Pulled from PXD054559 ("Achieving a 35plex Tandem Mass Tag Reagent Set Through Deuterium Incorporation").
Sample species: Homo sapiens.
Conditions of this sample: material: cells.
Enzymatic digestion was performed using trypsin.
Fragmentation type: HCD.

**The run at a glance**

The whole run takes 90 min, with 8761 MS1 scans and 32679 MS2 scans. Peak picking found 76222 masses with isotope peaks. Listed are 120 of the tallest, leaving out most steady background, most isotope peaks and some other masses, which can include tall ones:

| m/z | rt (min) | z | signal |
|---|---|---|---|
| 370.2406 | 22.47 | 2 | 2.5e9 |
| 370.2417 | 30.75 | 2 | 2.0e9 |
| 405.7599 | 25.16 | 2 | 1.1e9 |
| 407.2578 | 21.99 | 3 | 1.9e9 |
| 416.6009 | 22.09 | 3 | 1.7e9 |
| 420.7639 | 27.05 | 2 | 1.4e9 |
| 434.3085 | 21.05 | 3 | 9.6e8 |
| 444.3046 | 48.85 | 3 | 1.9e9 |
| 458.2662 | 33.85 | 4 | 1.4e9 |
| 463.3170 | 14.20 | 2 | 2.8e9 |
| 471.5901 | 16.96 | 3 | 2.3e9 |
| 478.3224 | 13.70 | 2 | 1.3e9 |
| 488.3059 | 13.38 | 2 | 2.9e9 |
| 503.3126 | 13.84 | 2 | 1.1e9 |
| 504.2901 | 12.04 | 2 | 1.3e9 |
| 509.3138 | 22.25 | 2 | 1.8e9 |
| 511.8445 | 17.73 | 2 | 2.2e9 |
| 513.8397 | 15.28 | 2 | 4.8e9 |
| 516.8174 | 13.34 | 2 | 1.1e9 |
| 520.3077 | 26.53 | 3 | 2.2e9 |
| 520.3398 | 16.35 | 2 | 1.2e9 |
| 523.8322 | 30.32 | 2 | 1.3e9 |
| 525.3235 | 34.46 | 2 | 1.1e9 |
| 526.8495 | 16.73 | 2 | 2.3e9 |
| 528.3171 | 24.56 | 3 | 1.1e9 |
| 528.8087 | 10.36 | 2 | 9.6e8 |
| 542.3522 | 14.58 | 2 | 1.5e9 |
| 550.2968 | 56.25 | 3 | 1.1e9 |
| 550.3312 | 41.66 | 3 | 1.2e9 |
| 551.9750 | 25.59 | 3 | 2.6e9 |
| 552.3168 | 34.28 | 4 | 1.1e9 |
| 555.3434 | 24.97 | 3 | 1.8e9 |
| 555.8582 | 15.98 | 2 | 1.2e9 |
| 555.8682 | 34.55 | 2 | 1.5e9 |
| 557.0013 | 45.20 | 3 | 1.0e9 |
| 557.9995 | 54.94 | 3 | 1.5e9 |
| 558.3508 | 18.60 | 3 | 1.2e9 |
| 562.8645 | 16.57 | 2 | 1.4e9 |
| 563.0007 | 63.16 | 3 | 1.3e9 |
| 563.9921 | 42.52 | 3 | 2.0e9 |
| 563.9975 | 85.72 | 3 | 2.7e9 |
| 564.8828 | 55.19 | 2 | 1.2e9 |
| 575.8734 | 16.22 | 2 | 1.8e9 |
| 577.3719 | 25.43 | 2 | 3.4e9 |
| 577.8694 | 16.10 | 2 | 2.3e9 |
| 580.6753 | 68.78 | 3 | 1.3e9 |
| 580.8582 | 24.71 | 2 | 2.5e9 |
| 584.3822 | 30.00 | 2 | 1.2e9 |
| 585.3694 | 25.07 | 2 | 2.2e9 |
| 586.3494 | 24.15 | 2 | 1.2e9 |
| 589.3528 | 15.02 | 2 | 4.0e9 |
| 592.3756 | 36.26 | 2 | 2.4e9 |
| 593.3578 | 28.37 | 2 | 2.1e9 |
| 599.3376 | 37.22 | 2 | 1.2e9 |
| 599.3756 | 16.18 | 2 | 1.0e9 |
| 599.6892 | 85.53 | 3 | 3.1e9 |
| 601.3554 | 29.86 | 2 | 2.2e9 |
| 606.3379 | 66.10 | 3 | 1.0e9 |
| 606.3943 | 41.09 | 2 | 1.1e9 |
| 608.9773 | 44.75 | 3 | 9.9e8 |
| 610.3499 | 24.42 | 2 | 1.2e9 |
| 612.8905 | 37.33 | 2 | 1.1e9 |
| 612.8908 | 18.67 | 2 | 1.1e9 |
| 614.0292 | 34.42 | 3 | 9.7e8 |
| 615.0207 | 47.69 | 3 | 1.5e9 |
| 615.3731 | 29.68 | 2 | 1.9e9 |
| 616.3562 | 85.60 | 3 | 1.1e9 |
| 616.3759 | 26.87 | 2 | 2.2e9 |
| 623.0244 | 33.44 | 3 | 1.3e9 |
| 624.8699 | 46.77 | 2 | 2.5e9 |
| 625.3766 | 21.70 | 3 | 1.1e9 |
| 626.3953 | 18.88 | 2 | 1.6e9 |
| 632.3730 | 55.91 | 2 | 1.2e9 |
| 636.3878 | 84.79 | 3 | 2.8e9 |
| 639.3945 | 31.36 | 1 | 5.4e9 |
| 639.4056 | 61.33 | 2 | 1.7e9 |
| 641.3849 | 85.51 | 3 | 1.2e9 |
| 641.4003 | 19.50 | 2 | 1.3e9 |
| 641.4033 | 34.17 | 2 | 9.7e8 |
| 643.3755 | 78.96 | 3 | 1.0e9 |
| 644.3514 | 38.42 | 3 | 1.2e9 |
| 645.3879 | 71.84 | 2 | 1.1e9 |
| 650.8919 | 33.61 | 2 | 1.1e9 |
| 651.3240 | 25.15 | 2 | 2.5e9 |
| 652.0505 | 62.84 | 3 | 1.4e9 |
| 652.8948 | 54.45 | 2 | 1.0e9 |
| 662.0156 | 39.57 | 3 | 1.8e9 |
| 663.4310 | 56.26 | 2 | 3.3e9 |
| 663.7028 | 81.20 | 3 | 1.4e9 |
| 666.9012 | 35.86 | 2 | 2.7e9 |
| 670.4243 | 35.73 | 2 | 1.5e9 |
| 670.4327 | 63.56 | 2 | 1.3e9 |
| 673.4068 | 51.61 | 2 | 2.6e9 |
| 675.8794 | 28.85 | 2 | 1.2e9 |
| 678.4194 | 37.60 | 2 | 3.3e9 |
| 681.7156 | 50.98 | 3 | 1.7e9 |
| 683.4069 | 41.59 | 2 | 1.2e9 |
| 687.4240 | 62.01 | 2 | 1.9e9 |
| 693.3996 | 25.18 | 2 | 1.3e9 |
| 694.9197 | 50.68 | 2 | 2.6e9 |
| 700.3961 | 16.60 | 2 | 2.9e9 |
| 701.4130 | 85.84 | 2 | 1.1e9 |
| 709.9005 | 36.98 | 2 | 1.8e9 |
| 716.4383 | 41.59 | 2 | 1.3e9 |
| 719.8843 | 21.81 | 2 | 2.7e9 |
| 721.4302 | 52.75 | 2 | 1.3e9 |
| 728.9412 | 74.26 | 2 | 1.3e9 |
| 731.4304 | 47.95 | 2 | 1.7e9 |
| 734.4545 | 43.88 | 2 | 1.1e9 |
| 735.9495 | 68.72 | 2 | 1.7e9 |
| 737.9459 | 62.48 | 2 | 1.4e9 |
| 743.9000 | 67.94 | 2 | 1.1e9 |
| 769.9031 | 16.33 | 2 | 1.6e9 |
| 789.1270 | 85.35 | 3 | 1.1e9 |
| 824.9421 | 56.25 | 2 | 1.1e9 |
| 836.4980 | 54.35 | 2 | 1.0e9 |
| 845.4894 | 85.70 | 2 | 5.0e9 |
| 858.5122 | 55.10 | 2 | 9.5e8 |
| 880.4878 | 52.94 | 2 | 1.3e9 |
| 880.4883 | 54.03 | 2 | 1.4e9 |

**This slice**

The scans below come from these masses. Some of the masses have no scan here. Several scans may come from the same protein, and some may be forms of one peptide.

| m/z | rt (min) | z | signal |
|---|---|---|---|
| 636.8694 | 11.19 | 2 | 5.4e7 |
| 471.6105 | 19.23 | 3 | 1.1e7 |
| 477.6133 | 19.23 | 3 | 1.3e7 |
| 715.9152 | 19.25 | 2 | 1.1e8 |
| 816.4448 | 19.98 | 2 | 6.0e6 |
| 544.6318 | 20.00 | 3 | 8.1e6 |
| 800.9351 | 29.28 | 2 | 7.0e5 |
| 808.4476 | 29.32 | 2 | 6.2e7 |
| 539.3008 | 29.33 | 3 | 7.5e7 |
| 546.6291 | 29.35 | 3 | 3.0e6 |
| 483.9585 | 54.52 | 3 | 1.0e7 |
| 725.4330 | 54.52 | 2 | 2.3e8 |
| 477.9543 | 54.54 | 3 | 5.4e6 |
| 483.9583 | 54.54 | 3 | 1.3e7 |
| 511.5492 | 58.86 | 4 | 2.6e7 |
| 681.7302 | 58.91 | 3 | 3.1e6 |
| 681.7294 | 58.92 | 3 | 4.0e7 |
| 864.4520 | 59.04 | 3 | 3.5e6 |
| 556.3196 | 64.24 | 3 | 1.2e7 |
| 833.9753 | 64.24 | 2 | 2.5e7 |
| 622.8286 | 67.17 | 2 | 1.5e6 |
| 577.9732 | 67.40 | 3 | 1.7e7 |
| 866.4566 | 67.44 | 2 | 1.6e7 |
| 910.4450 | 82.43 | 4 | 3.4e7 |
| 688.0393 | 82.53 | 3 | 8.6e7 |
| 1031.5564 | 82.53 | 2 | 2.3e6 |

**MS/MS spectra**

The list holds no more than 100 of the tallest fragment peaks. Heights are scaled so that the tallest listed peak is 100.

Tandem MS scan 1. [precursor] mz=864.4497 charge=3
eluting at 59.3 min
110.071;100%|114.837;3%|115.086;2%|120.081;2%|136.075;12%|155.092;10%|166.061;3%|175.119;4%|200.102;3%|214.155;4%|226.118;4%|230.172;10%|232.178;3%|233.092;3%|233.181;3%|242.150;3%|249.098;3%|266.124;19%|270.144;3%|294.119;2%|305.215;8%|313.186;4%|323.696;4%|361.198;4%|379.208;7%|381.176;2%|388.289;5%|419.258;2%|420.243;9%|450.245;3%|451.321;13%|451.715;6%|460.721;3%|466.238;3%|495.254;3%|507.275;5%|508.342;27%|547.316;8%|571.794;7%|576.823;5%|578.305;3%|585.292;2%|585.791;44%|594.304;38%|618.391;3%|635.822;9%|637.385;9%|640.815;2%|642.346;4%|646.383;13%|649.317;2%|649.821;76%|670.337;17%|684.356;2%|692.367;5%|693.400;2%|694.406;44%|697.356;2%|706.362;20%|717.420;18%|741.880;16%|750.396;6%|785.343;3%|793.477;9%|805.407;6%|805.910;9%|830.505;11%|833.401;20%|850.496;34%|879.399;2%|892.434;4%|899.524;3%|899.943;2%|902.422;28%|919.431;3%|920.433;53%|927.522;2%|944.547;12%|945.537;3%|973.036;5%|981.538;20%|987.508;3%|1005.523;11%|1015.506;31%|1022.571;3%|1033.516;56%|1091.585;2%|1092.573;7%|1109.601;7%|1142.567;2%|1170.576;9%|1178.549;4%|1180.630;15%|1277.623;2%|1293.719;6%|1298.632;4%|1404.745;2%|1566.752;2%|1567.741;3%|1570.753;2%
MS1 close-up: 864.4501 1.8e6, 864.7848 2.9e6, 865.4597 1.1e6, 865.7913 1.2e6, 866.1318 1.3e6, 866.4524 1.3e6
Leading candidate: [TMTpro]-DSYYSIHQIAQMGVGEGK[TMTpro]
How sure: 99%
Runners-up: none
Source protein: Cysteine protease ATG4B (ATG4B, Q9Y4P1)
Interpreted peaks: imm H 110.071; imm Y 136.075; int. AQ 200.102; int. QI-CO 214.155; int. QI 242.150; int. HQ 266.124; whole tag 305.215; int. QIA 313.186; int. IHQ 379.208; b1 420.243; int. HQIA 450.245; y1 451.321; int. SIHQ 466.238; b2 507.275; y2 508.342; b7²⁺ 585.791; y3 637.385; b8-H2O²⁺ 640.815; a3 642.346; b8²⁺ 649.821; b3 670.337; y4 694.406; b9-H2O²⁺ 697.356; b9²⁺ 706.362; b10²⁺ 741.880; y5 793.477; a4 805.407; b11²⁺ 805.910; b4 833.401; y6 850.496; a5 892.434; b13²⁺ 899.943; b5-H2O 902.422; b5 920.433; y7 981.538; a6 1005.523; b6-H2O 1015.506; b6 1033.516; y8-H2O 1091.585; y8-NH3 1092.573; y8 1109.601; b7 1170.576; y9 1180.630; y10 1293.719; b8 1298.632; y11-NH3 1404.745

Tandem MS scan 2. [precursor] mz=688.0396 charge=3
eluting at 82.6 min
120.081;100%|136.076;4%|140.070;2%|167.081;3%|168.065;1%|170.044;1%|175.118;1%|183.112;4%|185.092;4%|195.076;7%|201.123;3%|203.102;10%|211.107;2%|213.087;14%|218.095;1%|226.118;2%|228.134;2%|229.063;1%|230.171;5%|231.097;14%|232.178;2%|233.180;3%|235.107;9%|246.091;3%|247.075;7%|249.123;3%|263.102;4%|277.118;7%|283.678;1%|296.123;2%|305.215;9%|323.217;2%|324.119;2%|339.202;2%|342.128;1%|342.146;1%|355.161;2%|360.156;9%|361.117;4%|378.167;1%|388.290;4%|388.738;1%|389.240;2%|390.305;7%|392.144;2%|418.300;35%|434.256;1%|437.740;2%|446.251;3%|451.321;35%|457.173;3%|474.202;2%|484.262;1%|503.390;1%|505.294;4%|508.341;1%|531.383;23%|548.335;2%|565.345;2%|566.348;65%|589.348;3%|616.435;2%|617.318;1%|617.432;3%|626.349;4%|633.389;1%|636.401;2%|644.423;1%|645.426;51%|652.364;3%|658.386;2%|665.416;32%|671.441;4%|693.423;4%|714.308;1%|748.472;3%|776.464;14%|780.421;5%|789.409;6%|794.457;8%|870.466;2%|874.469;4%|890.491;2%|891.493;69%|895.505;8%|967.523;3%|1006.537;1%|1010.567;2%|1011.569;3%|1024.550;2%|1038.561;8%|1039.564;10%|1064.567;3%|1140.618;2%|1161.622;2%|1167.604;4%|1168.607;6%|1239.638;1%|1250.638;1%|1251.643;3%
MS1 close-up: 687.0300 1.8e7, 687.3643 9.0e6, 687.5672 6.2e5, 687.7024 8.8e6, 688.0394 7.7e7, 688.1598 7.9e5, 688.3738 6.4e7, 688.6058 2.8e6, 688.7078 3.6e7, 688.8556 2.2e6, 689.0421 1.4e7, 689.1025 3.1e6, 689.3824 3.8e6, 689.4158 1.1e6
Leading candidate: [TMTpro]-ILNMDFETEVDK[TMTpro]
How sure: 99%
Runners-up: none
Source protein: Probable ATP-dependent RNA helicase DDX47 (DDX47, Q9H0S4)
Interpreted peaks: imm F 120.081; int. ET-CO 203.102; int. ET-H2O 213.087; int. NM-CO 218.095; int. LN 228.134; int. ET 231.097; int. DF-CO 235.107; int. NM 246.091; int. MD 247.075; int. FE-CO 249.123; int. DF 263.102; int. FE 277.118; y2²⁺ 283.678; whole tag 305.215; int. FET-H2O 360.156; int. NMD 361.117; int. FET 378.167; a1 390.305; int. DFE 392.144; b1 418.300; y1 451.321; int. LNMD 474.202; a2 503.390; b2 531.383; y2-H2O 548.335; y2 566.348; a3 617.432; b3 645.426; y3 665.416; a4 748.472; b4 776.464; y4 794.457; b5-NH3 874.469; b5 891.493; y5 895.505; y6-H2O 1006.537; a6 1010.567; y6 1024.550; b6 1038.561; b7 1167.604; b8-H2O 1250.638

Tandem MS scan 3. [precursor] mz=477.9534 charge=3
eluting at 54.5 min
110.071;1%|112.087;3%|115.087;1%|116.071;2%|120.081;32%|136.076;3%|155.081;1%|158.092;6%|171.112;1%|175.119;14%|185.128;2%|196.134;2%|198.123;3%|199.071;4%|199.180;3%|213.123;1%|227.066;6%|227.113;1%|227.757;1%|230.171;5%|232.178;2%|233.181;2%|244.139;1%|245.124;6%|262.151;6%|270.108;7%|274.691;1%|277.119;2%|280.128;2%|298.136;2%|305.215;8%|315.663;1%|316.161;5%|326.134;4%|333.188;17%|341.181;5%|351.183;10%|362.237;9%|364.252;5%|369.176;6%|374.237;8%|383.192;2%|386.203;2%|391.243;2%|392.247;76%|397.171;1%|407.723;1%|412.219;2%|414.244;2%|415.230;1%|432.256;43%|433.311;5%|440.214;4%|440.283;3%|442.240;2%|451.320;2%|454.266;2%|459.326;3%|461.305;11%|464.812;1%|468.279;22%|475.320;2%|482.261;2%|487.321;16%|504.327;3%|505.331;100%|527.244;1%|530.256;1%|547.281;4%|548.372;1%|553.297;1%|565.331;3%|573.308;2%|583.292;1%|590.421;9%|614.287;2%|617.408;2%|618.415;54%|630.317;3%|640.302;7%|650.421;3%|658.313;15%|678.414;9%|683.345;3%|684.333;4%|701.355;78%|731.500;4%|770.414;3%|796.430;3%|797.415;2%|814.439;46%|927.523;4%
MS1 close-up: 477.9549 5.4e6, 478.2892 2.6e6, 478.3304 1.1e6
Leading candidate: [TMTpro]-SILLAT[Dehydrated]DVASR
How sure: 90%
Runners-up: none
Source protein: Probable ATP-dependent RNA helicase DDX47 (DDX47, Q9H0S4)
Interpreted peaks: imm R-NH3 112.087; int. AT[Dehydrated] 155.081; y1-NH3 158.092; int. VA 171.112; y1 175.119; int. LA 185.128; int. T[Dehydrated]D 199.071; y2-H2O 244.139; y2-NH3 245.124; y2 262.151; int. AT[Dehydrated]D 270.108; whole tag 305.215; y6²⁺ 315.663; y3-NH3 316.161; y3 333.188; y7²⁺ 351.183; a1 364.252; int. AT[Dehydrated]DV 369.176; int. LAT[Dehydrated]D 383.192; b1 392.247; y8²⁺ 407.723; y4-H2O 414.244; y4-NH3 415.230; y4 432.256; b2-H2O 487.321; b2 505.331; y5-NH3 530.256; y5 547.281; a3 590.421; b3 618.415; y6 630.317; y7-H2O 683.345; y7-NH3 684.333; y7 701.355; b4 731.500; y8-H2O 796.430; y8-NH3 797.415; y8 814.439; y9 927.523

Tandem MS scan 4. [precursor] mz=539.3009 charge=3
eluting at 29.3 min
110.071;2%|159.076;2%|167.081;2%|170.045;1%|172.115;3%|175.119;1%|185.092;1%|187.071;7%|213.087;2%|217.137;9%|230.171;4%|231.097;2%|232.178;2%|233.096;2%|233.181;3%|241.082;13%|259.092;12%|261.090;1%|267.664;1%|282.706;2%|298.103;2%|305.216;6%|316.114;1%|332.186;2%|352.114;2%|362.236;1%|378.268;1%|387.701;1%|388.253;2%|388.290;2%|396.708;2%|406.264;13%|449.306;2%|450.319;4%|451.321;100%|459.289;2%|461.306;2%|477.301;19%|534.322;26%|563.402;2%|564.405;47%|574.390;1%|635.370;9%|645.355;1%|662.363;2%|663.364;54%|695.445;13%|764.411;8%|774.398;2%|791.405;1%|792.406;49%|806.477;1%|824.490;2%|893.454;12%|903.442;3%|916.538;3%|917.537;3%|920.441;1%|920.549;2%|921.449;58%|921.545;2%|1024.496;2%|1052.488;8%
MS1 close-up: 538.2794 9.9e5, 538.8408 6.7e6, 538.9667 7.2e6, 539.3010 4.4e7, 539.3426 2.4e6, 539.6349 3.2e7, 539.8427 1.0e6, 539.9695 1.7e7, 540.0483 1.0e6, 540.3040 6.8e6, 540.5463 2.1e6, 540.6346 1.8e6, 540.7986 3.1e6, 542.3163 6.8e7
Leading candidate: [TMTpro]-TAGEEEMIK[TMTpro]
How sure: 99%
Runners-up: none
Source protein: Protein FRG1 (FRG1, Q14331)
Interpreted peaks: int. GE-CO 159.076; int. GE 187.071; int. EE-CO 231.097; int. EM-CO 233.096; int. EE-H2O 241.082; int. EE 259.092; int. EM 261.090; y2²⁺ 282.706; int. GEE-H2O 298.103; whole tag 305.216; int. GEE 316.114; a1 378.268; b1 406.264; a2 449.306; y1 451.321; b2-H2O 459.289; b2 477.301; b3 534.322; y2 564.405; a4 635.370; b4-H2O 645.355; b4 663.364; y3 695.445; a5 764.411; b5-H2O 774.398; b5 792.406; y4-H2O 806.477; y4 824.490; a6 893.454; b6-H2O 903.442; b6 921.449; a7 1024.496; b7 1052.488

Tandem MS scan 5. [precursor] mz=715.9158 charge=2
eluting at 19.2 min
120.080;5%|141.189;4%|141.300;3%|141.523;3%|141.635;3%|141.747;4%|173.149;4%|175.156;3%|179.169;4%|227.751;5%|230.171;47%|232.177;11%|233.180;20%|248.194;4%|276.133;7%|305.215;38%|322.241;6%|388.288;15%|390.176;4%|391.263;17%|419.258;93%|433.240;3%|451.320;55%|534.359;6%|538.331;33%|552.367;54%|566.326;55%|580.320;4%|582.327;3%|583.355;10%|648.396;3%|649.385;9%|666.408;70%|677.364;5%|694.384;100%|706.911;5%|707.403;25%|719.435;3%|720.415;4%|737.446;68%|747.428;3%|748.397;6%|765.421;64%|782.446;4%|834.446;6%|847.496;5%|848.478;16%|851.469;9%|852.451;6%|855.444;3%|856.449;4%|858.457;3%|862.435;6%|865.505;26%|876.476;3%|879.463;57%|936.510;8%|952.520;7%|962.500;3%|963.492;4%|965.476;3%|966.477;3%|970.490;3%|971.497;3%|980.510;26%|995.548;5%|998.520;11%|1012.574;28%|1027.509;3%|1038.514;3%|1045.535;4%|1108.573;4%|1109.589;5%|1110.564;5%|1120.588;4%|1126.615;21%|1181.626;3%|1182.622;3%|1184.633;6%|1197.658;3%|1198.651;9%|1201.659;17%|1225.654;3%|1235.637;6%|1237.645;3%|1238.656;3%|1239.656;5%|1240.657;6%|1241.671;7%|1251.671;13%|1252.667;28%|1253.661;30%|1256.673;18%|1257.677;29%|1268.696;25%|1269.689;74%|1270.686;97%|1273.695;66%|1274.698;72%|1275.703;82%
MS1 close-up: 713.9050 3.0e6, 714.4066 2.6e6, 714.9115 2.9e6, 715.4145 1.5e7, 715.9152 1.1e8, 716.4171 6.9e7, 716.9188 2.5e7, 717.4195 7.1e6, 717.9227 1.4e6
Leading candidate: [TMTpro]-NFQANTK[TMTpro]
How sure: 99%
Runners-up: none
Source protein: DnaJ homolog subfamily C member 8 (DNAJC8, O75937)
Interpreted peaks: imm F 120.080; int. FQ 276.133; whole tag 305.215; a1 391.263; b1 419.258; y1 451.320; y2-H2O 534.359; a2 538.331; y2 552.367; b2 566.326; y3-H2O 648.396; y3-NH3 649.385; y3 666.408; b3-NH3 677.364; b3 694.384; prec-H2O²⁺ 706.911; prec-NH3²⁺ 707.403; y4-H2O 719.435; y4-NH3 720.415; y4 737.446; b4-NH3 748.397; b4 765.421; y5-H2O 847.496; y5-NH3 848.478; a5 851.469; b5-NH3 862.435; y5 865.505; b5 879.463; a6 952.520; b6-H2O 962.500; b6-NH3 963.492; b6 980.510; y6-NH3 995.548; y6 1012.574

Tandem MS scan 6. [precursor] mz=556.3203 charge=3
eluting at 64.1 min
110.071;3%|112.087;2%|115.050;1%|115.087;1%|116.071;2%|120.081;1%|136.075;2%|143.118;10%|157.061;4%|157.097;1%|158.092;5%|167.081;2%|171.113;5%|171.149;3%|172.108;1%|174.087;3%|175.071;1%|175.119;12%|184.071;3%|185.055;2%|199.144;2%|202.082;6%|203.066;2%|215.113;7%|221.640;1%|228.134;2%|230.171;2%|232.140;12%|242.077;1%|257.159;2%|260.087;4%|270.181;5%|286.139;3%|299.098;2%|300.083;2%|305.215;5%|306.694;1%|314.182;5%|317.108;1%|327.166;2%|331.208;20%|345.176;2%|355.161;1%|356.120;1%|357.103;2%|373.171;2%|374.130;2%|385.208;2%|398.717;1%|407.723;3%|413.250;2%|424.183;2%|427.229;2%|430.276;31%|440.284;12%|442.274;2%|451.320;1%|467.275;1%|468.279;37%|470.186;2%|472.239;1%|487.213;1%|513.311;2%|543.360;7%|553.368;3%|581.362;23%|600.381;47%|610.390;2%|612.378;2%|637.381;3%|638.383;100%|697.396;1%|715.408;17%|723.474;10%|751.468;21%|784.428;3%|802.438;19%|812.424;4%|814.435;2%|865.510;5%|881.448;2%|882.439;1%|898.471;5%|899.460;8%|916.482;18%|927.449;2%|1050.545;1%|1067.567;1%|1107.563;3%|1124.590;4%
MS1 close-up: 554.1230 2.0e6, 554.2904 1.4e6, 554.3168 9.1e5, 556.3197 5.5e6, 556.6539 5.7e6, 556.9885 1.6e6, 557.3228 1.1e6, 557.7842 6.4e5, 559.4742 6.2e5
Leading candidate: [TMTpro]-YLGINSDGLVVGR
How sure: 99%
Runners-up: none
Source protein: Protein FRG1 (FRG1, Q14331)
Interpreted peaks: imm R-NH3 112.087; imm Y 136.075; int. LG-CO 143.118; int. VG 157.097; y1-NH3 158.092; int. LG 171.113; int. VV-CO 171.149; int. NS-CO 174.087; int. SD-CO 175.071; y1 175.119; int. NS-H2O 184.071; int. SD-H2O 185.055; int. VV 199.144; int. NS 202.082; int. SD 203.066; y2-NH3 215.113; int. IN 228.134; y2 232.140; int. SDG-H2O 242.077; int. SDG 260.087; int. GLV 270.181; int. DGL 286.139; int. NSD-H2O 299.098; whole tag 305.215; y3-NH3 314.182; int. NSD 317.108; y3 331.208; int. SDGL 373.171; int. NSDG 374.130; int. DGLV 385.208; y4-NH3 413.250; y4 430.276; a1 440.284; b1 468.279; y5 543.360; a2 553.368; b2 581.362; y6 600.381; a3 610.390; b3 638.383; y7-H2O 697.396; y7 715.408; a4 723.474; b4 751.468; y8-H2O 784.428; y8 802.438; b5 865.510; y9-H2O 898.471; y9-NH3 899.460; y9 916.482; b7-NH3 1050.545; b7 1067.567; b8-NH3 1107.563; b8 1124.590

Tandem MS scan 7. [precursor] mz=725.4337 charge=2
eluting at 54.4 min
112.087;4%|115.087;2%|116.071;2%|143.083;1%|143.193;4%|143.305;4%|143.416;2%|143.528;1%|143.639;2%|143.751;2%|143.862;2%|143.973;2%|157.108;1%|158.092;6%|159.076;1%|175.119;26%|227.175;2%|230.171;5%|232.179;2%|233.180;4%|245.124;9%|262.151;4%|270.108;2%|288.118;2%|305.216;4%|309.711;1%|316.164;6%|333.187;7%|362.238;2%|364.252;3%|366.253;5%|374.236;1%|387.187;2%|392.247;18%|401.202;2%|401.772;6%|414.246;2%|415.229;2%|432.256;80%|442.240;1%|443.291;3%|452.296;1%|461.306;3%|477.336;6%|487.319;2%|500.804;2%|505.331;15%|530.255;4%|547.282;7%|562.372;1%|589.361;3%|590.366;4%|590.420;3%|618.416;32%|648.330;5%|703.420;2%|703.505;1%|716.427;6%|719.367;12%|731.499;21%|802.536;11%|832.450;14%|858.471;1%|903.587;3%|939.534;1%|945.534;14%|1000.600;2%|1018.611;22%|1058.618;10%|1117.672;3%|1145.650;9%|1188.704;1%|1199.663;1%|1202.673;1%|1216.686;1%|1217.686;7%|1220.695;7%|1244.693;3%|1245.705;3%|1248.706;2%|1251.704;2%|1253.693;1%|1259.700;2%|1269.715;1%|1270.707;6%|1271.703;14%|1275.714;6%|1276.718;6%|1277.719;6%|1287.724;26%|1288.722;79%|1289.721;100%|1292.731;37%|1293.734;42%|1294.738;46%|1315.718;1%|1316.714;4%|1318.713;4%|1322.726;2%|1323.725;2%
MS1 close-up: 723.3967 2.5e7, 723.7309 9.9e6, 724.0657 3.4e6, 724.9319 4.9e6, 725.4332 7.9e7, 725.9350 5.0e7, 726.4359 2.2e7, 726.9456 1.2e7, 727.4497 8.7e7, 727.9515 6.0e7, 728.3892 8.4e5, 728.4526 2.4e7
Compared with scan 3, the neutral mass is about 18.01 Da heavier. Recurring here: scan 3's b2, b3, b4, y1, y2, y3, y4 and y5. Moved by the same mass: scan 3's y6 to 648.330, y7 to 719.367, y8 to 832.450, y9 to 945.534.
Leading candidate: [TMTpro]-SILLATDVASR
How sure: 99%
Runners-up: none
Source protein: Probable ATP-dependent RNA helicase DDX47 (DDX47, Q9H0S4)
Interpreted peaks: imm R-NH3 112.087; y1-H2O 157.108; y1-NH3 158.092; int. AS 159.076; y1 175.119; int. IL 227.175; y2-NH3 245.124; y2 262.151; int. ATD-H2O 270.108; int. ATD 288.118; whole tag 305.216; y3-NH3 316.164; y3 333.187; a1 364.252; int. ATDV 387.187; b1 392.247; int. LATD 401.202; y4-H2O 414.246; y4-NH3 415.229; y4 432.256; a2 477.336; b2-H2O 487.319; b2 505.331; y5-NH3 530.255; y5 547.282; a3 590.420; b3 618.416; y6 648.330; a4 703.505; prec-H2O²⁺ 716.427; y7 719.367; b4 731.499; b5 802.536; y8 832.450; b6 903.587; y9 945.534; b7-H2O 1000.600; b7 1018.611; y10 1058.618; b8 1117.672; b9 1188.704

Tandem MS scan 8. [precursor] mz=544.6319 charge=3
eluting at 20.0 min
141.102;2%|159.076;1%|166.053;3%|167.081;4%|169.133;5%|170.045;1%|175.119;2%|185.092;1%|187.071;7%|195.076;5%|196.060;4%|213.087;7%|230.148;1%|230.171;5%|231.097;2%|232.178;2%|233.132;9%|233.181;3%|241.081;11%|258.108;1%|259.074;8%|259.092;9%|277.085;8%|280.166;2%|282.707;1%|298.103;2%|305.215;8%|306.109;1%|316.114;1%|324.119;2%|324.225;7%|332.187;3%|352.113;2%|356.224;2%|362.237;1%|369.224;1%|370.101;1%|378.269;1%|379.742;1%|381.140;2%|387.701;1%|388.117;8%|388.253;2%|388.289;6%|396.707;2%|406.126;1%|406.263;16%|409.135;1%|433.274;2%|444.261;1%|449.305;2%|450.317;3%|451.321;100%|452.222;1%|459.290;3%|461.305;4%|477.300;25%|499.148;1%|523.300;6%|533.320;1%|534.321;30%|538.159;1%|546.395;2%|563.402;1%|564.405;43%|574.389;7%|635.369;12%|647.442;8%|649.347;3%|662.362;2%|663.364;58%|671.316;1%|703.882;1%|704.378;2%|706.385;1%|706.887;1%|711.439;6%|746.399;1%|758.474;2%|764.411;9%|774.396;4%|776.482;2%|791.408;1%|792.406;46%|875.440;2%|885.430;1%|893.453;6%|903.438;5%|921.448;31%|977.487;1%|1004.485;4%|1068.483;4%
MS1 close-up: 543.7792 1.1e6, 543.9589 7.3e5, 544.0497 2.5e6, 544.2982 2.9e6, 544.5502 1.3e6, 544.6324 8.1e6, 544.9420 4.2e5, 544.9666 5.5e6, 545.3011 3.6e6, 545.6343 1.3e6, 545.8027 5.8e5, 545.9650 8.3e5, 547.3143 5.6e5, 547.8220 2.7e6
Relative to scan 4, the neutral mass is about 15.99 Da heavier. Shared peaks include that scan's b2, b3, b4, b5, b6, y1, y2 and y2²⁺. Moved by the same mass: that scan's b7 to 1068.483, y3 to 711.439.
Leading candidate: [TMTpro]-TAGEEEM[Oxidation]IK[TMTpro]
How sure: 99%
Runners-up: none
Source protein: Protein FRG1 (FRG1, Q14331)
Interpreted peaks: int. GE-CO 159.076; int. GE 187.071; int. EE-CO 231.097; int. EE-H2O 241.081; int. AGE 258.108; int. EM[Oxidation]-H2O 259.074; int. EE 259.092; int. EM[Oxidation] 277.085; y2²⁺ 282.707; int. GEE-H2O 298.103; whole tag 305.215; int. GEE 316.114; y3-CH4SO²⁺ 324.225; y3²⁺ 356.224; a1 378.269; int. EEM[Oxidation]-H2O 388.117; int. EEM[Oxidation] 406.126; b1 406.263; a2 449.305; y1 451.321; b2-H2O 459.290; b2 477.300; prec-CH4SO³⁺ 523.300; b3 534.321; y2-H2O 546.395; y2 564.405; a4 635.369; y3-CH4SO 647.442; b4 663.364; y3 711.439; a5 764.411; b5-H2O 774.396; y4-CH4SO 776.482; b5 792.406; a6 893.453; b6-H2O 903.438; b6 921.448; b7-CH4SO 1004.485; b7 1068.483

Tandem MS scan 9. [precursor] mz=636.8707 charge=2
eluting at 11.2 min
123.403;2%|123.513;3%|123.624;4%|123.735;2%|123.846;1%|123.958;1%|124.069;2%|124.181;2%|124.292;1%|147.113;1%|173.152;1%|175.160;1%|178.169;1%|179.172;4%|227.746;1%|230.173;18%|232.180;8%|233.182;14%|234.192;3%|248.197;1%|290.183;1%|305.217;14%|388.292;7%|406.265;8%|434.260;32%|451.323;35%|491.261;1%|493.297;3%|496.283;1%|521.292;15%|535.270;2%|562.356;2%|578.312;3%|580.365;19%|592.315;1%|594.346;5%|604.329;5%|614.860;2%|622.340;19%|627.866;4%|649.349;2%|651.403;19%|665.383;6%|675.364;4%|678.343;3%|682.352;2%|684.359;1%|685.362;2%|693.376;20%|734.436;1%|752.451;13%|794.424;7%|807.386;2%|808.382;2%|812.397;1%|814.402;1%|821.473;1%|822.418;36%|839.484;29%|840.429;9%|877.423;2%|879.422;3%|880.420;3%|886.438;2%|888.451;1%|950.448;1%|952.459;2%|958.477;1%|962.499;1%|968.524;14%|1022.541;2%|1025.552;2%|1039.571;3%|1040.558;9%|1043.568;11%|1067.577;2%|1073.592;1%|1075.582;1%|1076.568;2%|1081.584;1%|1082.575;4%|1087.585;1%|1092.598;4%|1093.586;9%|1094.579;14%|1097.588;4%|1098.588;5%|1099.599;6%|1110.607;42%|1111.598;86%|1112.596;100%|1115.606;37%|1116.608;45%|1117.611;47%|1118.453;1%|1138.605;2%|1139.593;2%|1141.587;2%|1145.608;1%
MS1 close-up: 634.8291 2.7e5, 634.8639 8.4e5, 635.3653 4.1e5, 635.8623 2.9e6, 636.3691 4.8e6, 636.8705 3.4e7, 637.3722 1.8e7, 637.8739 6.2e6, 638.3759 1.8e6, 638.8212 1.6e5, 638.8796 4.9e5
Leading candidate: [Acetyl]-LFRYAEK[TMTpro]
How sure: 40%
Runners-up: none
Source protein: Isoform 2 of Protein EVI2B (EVI2B, P34910-2), if the peptide is right
Interpreted peaks: whole tag 305.217; y1 451.323; y2-H2O 562.356; y2 580.365; a4 594.346; b4-H2O 604.329; b4 622.340; prec-H2O²⁺ 627.866; y3 651.403; a5 665.383; b5-H2O 675.364; b5 693.376; a6 794.424; b6 822.418

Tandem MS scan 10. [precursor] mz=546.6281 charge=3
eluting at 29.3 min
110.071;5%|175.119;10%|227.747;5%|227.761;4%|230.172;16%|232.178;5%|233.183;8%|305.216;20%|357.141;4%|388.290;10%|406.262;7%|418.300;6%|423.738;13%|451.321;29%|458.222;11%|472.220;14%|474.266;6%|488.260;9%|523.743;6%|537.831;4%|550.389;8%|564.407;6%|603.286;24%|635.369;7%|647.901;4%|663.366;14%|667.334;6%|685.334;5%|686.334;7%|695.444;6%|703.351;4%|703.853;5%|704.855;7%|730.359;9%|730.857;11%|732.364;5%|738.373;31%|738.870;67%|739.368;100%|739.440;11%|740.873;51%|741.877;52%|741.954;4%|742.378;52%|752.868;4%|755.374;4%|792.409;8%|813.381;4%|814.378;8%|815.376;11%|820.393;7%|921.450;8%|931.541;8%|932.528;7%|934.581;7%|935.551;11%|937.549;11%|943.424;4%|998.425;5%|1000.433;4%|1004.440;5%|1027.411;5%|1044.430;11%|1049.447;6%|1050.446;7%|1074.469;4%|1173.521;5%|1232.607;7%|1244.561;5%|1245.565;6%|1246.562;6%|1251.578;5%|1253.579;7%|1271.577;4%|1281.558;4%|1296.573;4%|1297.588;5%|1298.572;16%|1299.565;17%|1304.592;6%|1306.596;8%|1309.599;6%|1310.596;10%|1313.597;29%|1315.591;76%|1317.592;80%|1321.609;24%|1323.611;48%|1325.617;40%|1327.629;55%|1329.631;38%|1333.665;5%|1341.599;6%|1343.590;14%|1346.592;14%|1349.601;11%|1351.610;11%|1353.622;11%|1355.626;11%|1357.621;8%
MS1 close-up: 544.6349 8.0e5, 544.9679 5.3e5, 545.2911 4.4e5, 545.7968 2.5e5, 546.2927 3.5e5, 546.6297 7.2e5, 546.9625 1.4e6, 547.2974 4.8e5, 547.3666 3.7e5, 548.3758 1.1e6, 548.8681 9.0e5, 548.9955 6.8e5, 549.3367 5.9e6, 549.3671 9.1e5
Leading candidate: [TMTpro]-TAGEEEMIK[TMTpro] with a sodium ion in place of a proton (+21.982 Da) (unlocalised)
How sure: 40%
Runners-up: none
Source protein: Protein FRG1 (FRG1, Q14331), if the peptide is right
Interpreted peaks: whole tag 305.216; b1 406.262; y4²⁺ 423.738; y1 451.321; y5²⁺ 488.260; y2 564.407; a4 635.369; b4 663.366; y3 695.444; b5 792.409; b6 943.424; b7 1074.469; y8 1232.607

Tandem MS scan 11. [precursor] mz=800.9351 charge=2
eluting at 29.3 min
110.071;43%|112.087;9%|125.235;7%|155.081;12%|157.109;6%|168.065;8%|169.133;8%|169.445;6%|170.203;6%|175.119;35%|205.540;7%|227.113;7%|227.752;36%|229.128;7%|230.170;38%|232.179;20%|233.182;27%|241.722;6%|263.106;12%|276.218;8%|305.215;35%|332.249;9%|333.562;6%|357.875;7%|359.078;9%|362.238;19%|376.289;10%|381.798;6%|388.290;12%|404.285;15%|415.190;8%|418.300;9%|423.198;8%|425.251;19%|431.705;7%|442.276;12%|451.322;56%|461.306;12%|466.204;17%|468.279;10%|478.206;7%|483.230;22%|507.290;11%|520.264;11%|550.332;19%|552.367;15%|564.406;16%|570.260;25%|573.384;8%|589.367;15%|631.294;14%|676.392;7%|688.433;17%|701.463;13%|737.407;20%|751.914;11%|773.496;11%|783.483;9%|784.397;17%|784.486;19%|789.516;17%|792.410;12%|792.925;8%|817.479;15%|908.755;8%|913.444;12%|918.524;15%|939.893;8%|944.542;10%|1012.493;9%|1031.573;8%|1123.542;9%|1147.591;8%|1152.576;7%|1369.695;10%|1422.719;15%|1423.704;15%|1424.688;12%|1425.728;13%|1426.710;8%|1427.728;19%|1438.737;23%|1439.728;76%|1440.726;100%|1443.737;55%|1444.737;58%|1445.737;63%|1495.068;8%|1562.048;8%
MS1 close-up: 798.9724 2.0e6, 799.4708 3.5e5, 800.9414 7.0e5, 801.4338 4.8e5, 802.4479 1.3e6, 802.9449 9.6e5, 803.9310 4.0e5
Leading candidate: [TMTpro]-GVQVETISPGD[Dehydrated]GR
How sure: 80%
Runners-up: none
Source protein: Peptidyl-prolyl cis-trans isomerase FKBP1A (FKBP1A, P62942), if the peptide is right
Interpreted peaks: imm R-NH3 112.087; y1-H2O 157.109; y1 175.119; whole tag 305.215; b1 362.238; b2 461.306; y5-NH3 466.204; y5 483.230; y6 570.260; b3 589.367; b4 688.433; y8 784.397; prec-NH3²⁺ 792.410; b5 817.479; y9 913.444; b6 918.524; y10 1012.493; y11-NH3 1123.542

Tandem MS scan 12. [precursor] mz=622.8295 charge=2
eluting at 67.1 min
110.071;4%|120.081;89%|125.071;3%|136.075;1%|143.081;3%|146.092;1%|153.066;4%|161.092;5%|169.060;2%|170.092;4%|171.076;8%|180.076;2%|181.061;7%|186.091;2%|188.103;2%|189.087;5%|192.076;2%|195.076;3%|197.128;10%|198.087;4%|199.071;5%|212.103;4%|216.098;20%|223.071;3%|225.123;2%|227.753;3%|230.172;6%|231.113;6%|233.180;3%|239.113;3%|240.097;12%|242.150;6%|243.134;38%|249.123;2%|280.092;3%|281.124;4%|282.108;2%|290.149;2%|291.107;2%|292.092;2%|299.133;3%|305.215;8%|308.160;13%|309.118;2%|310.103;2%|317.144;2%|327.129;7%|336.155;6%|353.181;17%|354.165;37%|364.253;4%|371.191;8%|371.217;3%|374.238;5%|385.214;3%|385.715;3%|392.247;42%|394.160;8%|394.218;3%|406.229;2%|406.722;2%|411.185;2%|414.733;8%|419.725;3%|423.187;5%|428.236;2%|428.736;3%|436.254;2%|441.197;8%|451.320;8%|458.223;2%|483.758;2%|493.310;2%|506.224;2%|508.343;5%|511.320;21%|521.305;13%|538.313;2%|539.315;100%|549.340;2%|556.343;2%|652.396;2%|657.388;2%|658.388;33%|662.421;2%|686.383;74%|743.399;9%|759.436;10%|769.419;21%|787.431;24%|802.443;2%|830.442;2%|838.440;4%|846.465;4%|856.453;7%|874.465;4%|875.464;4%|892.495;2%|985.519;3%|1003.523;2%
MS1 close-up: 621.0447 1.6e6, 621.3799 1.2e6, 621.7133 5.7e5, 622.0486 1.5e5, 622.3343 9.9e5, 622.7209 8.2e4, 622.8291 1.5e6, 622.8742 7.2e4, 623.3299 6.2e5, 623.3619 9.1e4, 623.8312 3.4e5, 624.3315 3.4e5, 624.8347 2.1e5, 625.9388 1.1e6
Leading candidate: [TMTpro]-SFFTSQ[Ammonia-loss]QL
How sure: 65%
Runners-up: [TMTpro]-SFFTSQQ[Ammonia-loss]L [10%]
The doubt is over which residue is modified.
Source protein: Ferrochelatase, mitochondrial (FECH, P22830), if the peptide is right
Interpreted peaks under the best match: imm F 120.081; int. TS-CO 161.092; int. SQ[Ammonia-loss]-CO 171.076; int. SQ[Ammonia-loss]-H2O 181.061; int. TS 189.087; int. SQ[Ammonia-loss] 199.071; int. Q[Ammonia-loss]Q-CO 212.103; int. FT-H2O 231.113; int. Q[Ammonia-loss]Q 240.097; y2-H2O 242.150; y2-NH3 243.134; int. FT 249.123; whole tag 305.215; int. SQ[Ammonia-loss]Q-H2O 309.118; int. SQ[Ammonia-loss]Q 327.129; int. FTS 336.155; y3-H2O 353.181; y3-NH3 354.165; a1 364.253; y3 371.191; b1 392.247; y4-NH3 441.197; y4 458.223; a2 511.320; b2-H2O 521.305; b2 539.315; a3 658.388; b3 686.383; a4 759.436; b4-H2O 769.419; b4 787.431; a5 846.465; b5-H2O 856.453; b5 874.465; b5 iso1 875.464

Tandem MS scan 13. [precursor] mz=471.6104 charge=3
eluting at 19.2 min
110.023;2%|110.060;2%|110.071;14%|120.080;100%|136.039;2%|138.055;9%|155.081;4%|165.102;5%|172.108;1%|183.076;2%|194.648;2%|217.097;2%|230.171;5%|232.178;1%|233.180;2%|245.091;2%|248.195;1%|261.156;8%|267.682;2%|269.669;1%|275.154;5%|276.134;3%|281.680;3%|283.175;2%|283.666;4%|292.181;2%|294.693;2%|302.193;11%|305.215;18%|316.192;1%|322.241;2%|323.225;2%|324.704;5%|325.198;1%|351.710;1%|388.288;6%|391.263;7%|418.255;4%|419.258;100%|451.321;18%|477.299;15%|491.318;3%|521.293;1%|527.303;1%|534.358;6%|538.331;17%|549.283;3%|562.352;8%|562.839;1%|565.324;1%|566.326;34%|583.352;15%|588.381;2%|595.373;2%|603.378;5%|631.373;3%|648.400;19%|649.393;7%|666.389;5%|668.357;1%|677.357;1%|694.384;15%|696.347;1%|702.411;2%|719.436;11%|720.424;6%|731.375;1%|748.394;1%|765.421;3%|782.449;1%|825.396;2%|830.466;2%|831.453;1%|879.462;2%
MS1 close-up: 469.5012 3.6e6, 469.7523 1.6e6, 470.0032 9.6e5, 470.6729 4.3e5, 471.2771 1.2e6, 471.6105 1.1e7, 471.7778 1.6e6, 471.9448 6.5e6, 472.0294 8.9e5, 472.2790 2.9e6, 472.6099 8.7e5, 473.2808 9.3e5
Against scan 5, this peptide measures about 18.01 Da lighter. Recurring here: scan 5's b1, b2, b3, b4, b5 and y1. Moved by the same mass: that scan's y2 to 534.358, y3 to 648.400, y4 to 719.436.
Leading candidate: [TMTpro]-NFQANT[Dehydrated]K[TMTpro]
How sure: 90%
Runners-up: none
Source protein: DnaJ homolog subfamily C member 8 (DNAJC8, O75937)
Interpreted peaks: imm F 120.080; y2²⁺ 267.682; int. FQ 276.134; whole tag 305.215; y3-NH3²⁺ 316.192; y3²⁺ 324.704; y4-NH3²⁺ 351.710; a1 391.263; b1 419.258; y1 451.321; y2 534.358; a2 538.331; b2 566.326; y3-NH3 631.373; y3 648.400; a3 666.389; b3-NH3 677.357; b3 694.384; y4-NH3 702.411; y4 719.436; b4-NH3 748.394; b4 765.421; y5-NH3 830.466; b5 879.462

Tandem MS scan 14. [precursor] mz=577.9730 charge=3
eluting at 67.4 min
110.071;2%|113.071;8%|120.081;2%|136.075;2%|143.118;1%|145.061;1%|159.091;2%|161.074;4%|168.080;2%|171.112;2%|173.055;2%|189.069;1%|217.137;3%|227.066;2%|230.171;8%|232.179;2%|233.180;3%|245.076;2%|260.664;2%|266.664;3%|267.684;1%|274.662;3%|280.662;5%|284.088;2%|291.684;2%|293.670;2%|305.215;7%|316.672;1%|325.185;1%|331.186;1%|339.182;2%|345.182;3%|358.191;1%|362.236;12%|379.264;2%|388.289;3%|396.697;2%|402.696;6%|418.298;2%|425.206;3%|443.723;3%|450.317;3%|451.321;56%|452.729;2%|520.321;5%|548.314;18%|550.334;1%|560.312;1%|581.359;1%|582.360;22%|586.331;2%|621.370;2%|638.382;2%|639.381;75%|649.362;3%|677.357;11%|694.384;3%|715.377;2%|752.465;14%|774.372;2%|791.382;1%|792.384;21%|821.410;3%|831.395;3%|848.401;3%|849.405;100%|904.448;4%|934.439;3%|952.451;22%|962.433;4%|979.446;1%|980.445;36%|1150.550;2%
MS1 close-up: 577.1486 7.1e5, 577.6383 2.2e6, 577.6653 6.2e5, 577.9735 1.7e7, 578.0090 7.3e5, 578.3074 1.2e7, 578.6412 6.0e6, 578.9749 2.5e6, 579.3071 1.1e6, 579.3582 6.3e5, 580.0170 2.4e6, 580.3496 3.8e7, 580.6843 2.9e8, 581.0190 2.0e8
Leading candidate: [TMTpro]-GWEDGMLGMK[TMTpro]
How sure: 99%
Runners-up: none
Source protein: FK506-binding protein 15 (FKBP15, Q5T1M5)
Interpreted peaks: int. LG-CO 143.118; int. DG-CO 145.061; imm W 159.091; int. GM-CO 161.074; int. LG 171.112; int. DG 173.055; int. GM 189.069; int. ED-H2O 227.066; int. ED 245.076; y2²⁺ 291.684; whole tag 305.215; b1 362.236; y1 451.321; a2 520.321; b2 548.314; y2 582.360; y3-H2O 621.370; y3 639.381; a3 649.362; b3 677.357; y4 752.465; b4-H2O 774.372; b4 792.384; a5 821.410; b5-H2O 831.395; b5 849.405; a6 952.451; b6-H2O 962.433; b6 980.445; b8 1150.550

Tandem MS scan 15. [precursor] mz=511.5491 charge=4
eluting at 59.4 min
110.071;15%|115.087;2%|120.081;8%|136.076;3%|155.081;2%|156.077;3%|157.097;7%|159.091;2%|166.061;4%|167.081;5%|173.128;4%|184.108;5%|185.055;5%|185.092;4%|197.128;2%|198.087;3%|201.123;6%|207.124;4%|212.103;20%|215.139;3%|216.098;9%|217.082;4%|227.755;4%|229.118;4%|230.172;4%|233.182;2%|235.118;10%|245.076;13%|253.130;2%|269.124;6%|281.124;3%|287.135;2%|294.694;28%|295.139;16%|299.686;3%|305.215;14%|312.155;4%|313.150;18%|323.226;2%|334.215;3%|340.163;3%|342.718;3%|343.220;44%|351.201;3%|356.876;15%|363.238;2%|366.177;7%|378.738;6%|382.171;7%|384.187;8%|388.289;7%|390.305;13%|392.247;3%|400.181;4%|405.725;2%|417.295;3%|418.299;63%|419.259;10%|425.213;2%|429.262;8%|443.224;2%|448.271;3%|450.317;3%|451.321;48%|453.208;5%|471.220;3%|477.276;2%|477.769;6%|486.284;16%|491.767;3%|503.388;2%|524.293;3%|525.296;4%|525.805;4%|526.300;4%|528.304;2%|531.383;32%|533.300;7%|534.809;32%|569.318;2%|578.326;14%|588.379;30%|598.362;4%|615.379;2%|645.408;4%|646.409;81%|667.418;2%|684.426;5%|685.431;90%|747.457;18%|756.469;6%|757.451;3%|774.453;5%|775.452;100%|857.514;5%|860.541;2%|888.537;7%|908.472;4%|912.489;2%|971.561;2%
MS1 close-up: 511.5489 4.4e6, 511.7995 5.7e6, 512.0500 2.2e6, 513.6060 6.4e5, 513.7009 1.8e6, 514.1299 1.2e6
Leading candidate: [TMTpro]-LLDELSPNTAPHK[TMTpro]
How sure: 99%
Runners-up: none
Source protein: Ferrochelatase, mitochondrial (FECH, P22830)
Interpreted peaks: imm H 110.071; int. SP-CO 157.097; int. SP-H2O 167.081; int. LS-CO 173.128; int. PN-CO 184.108; int. SP 185.092; int. NT-H2O 198.087; int. LS 201.123; int. PH-CO 207.124; int. PN 212.103; int. NT 216.098; int. DE-CO 217.082; int. LD 229.118; int. PH 235.118; int. DE 245.076; int. NTA-H2O 269.124; int. NTA 287.135; y2²⁺ 294.694; int. PNT-H2O 295.139; whole tag 305.215; int. PNT 313.150; y3²⁺ 343.220; y7³⁺ 356.876; y4²⁺ 378.738; int. PNTA 384.187; a1 390.305; int. SPNT 400.181; b1 418.299; y5²⁺ 429.262; y1 451.321; y6-H2O²⁺ 477.276; y6-NH3²⁺ 477.769; y6²⁺ 486.284; a2 503.388; y7-H2O²⁺ 525.805; y7-NH3²⁺ 526.300; b2 531.383; y7²⁺ 534.809; y8-H2O²⁺ 569.318; y8²⁺ 578.326; y2 588.379; b3 646.409; y3-H2O 667.418; y3 685.431; a4 747.457; y4 756.469; b4 775.452; y5 857.514; a5 860.541; b5 888.537; y6 971.561

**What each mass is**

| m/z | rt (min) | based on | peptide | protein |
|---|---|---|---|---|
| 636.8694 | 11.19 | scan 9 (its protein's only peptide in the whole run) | [Acetyl]-LFRYAEK[TMTpro] (only a guess) | EVI2B, if the peptide is right (rests on one peptide) |
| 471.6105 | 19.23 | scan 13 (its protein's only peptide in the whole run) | [TMTpro]-NFQANT[Dehydrated]K[TMTpro] | DNAJC8 (rests on one peptide) |
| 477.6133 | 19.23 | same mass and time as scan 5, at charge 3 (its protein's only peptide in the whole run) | [TMTpro]-NFQANTK[TMTpro] | DNAJC8 (rests on one peptide) |
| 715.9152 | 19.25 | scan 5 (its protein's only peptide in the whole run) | [TMTpro]-NFQANTK[TMTpro] | DNAJC8 (rests on one peptide) |
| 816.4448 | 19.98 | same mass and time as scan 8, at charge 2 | [TMTpro]-TAGEEEM[Oxidation]IK[TMTpro] | FRG1 |
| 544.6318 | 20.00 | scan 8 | [TMTpro]-TAGEEEM[Oxidation]IK[TMTpro] | FRG1 |
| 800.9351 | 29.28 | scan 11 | [TMTpro]-GVQVETISPGD[Dehydrated]GR (uncertain) | FKBP1A, if the peptide is right |
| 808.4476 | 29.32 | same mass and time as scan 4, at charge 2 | [TMTpro]-TAGEEEMIK[TMTpro] | FRG1 |
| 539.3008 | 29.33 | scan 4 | [TMTpro]-TAGEEEMIK[TMTpro] | FRG1 |
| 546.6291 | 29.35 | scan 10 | [TMTpro]-TAGEEEMIK[TMTpro] with a sodium ion in place of a proton (+21.982 Da); the site is not settled (only a guess) | FRG1, if the peptide is right |
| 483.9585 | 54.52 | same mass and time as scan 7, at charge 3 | [TMTpro]-SILLATDVASR | DDX47 |
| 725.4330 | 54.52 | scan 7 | [TMTpro]-SILLATDVASR | DDX47 |
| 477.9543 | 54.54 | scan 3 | [TMTpro]-SILLAT[Dehydrated]DVASR | DDX47 |
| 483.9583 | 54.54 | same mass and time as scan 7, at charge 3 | [TMTpro]-SILLATDVASR | DDX47 |
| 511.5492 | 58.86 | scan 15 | [TMTpro]-LLDELSPNTAPHK[TMTpro] | FECH |
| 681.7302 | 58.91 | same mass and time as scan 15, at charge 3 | [TMTpro]-LLDELSPNTAPHK[TMTpro] | FECH |
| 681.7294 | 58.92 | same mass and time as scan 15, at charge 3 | [TMTpro]-LLDELSPNTAPHK[TMTpro] | FECH |
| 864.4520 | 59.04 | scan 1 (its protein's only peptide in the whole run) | [TMTpro]-DSYYSIHQIAQMGVGEGK[TMTpro] | ATG4B (rests on one peptide) |
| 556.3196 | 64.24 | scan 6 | [TMTpro]-YLGINSDGLVVGR | FRG1 |
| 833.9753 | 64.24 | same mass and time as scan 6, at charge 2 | [TMTpro]-YLGINSDGLVVGR | FRG1 |
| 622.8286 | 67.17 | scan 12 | [TMTpro]-SFFTSQ[Ammonia-loss]QL (uncertain) | FECH, if the peptide is right |
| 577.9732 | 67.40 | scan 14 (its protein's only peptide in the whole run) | [TMTpro]-GWEDGMLGMK[TMTpro] | FKBP15 (rests on one peptide) |
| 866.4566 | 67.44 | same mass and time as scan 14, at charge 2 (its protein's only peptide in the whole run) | [TMTpro]-GWEDGMLGMK[TMTpro] | FKBP15 (rests on one peptide) |
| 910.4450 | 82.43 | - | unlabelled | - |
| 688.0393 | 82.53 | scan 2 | [TMTpro]-ILNMDFETEVDK[TMTpro] | DDX47 |
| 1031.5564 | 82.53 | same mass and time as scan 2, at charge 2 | [TMTpro]-ILNMDFETEVDK[TMTpro] | DDX47 |

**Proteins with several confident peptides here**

- Scans 2, 3 and 7: 2 peptides of Probable ATP-dependent RNA helicase DDX47 (DDX47, Q9H0S4). These scans cover residues 179-190 and 315-325 of its 455 residues.
- Scans 4, 6 and 8: 2 peptides of Protein FRG1 (FRG1, Q14331). These scans cover residues 116-128 and 171-179 of its 258 residues. Scan 10 may belong here too.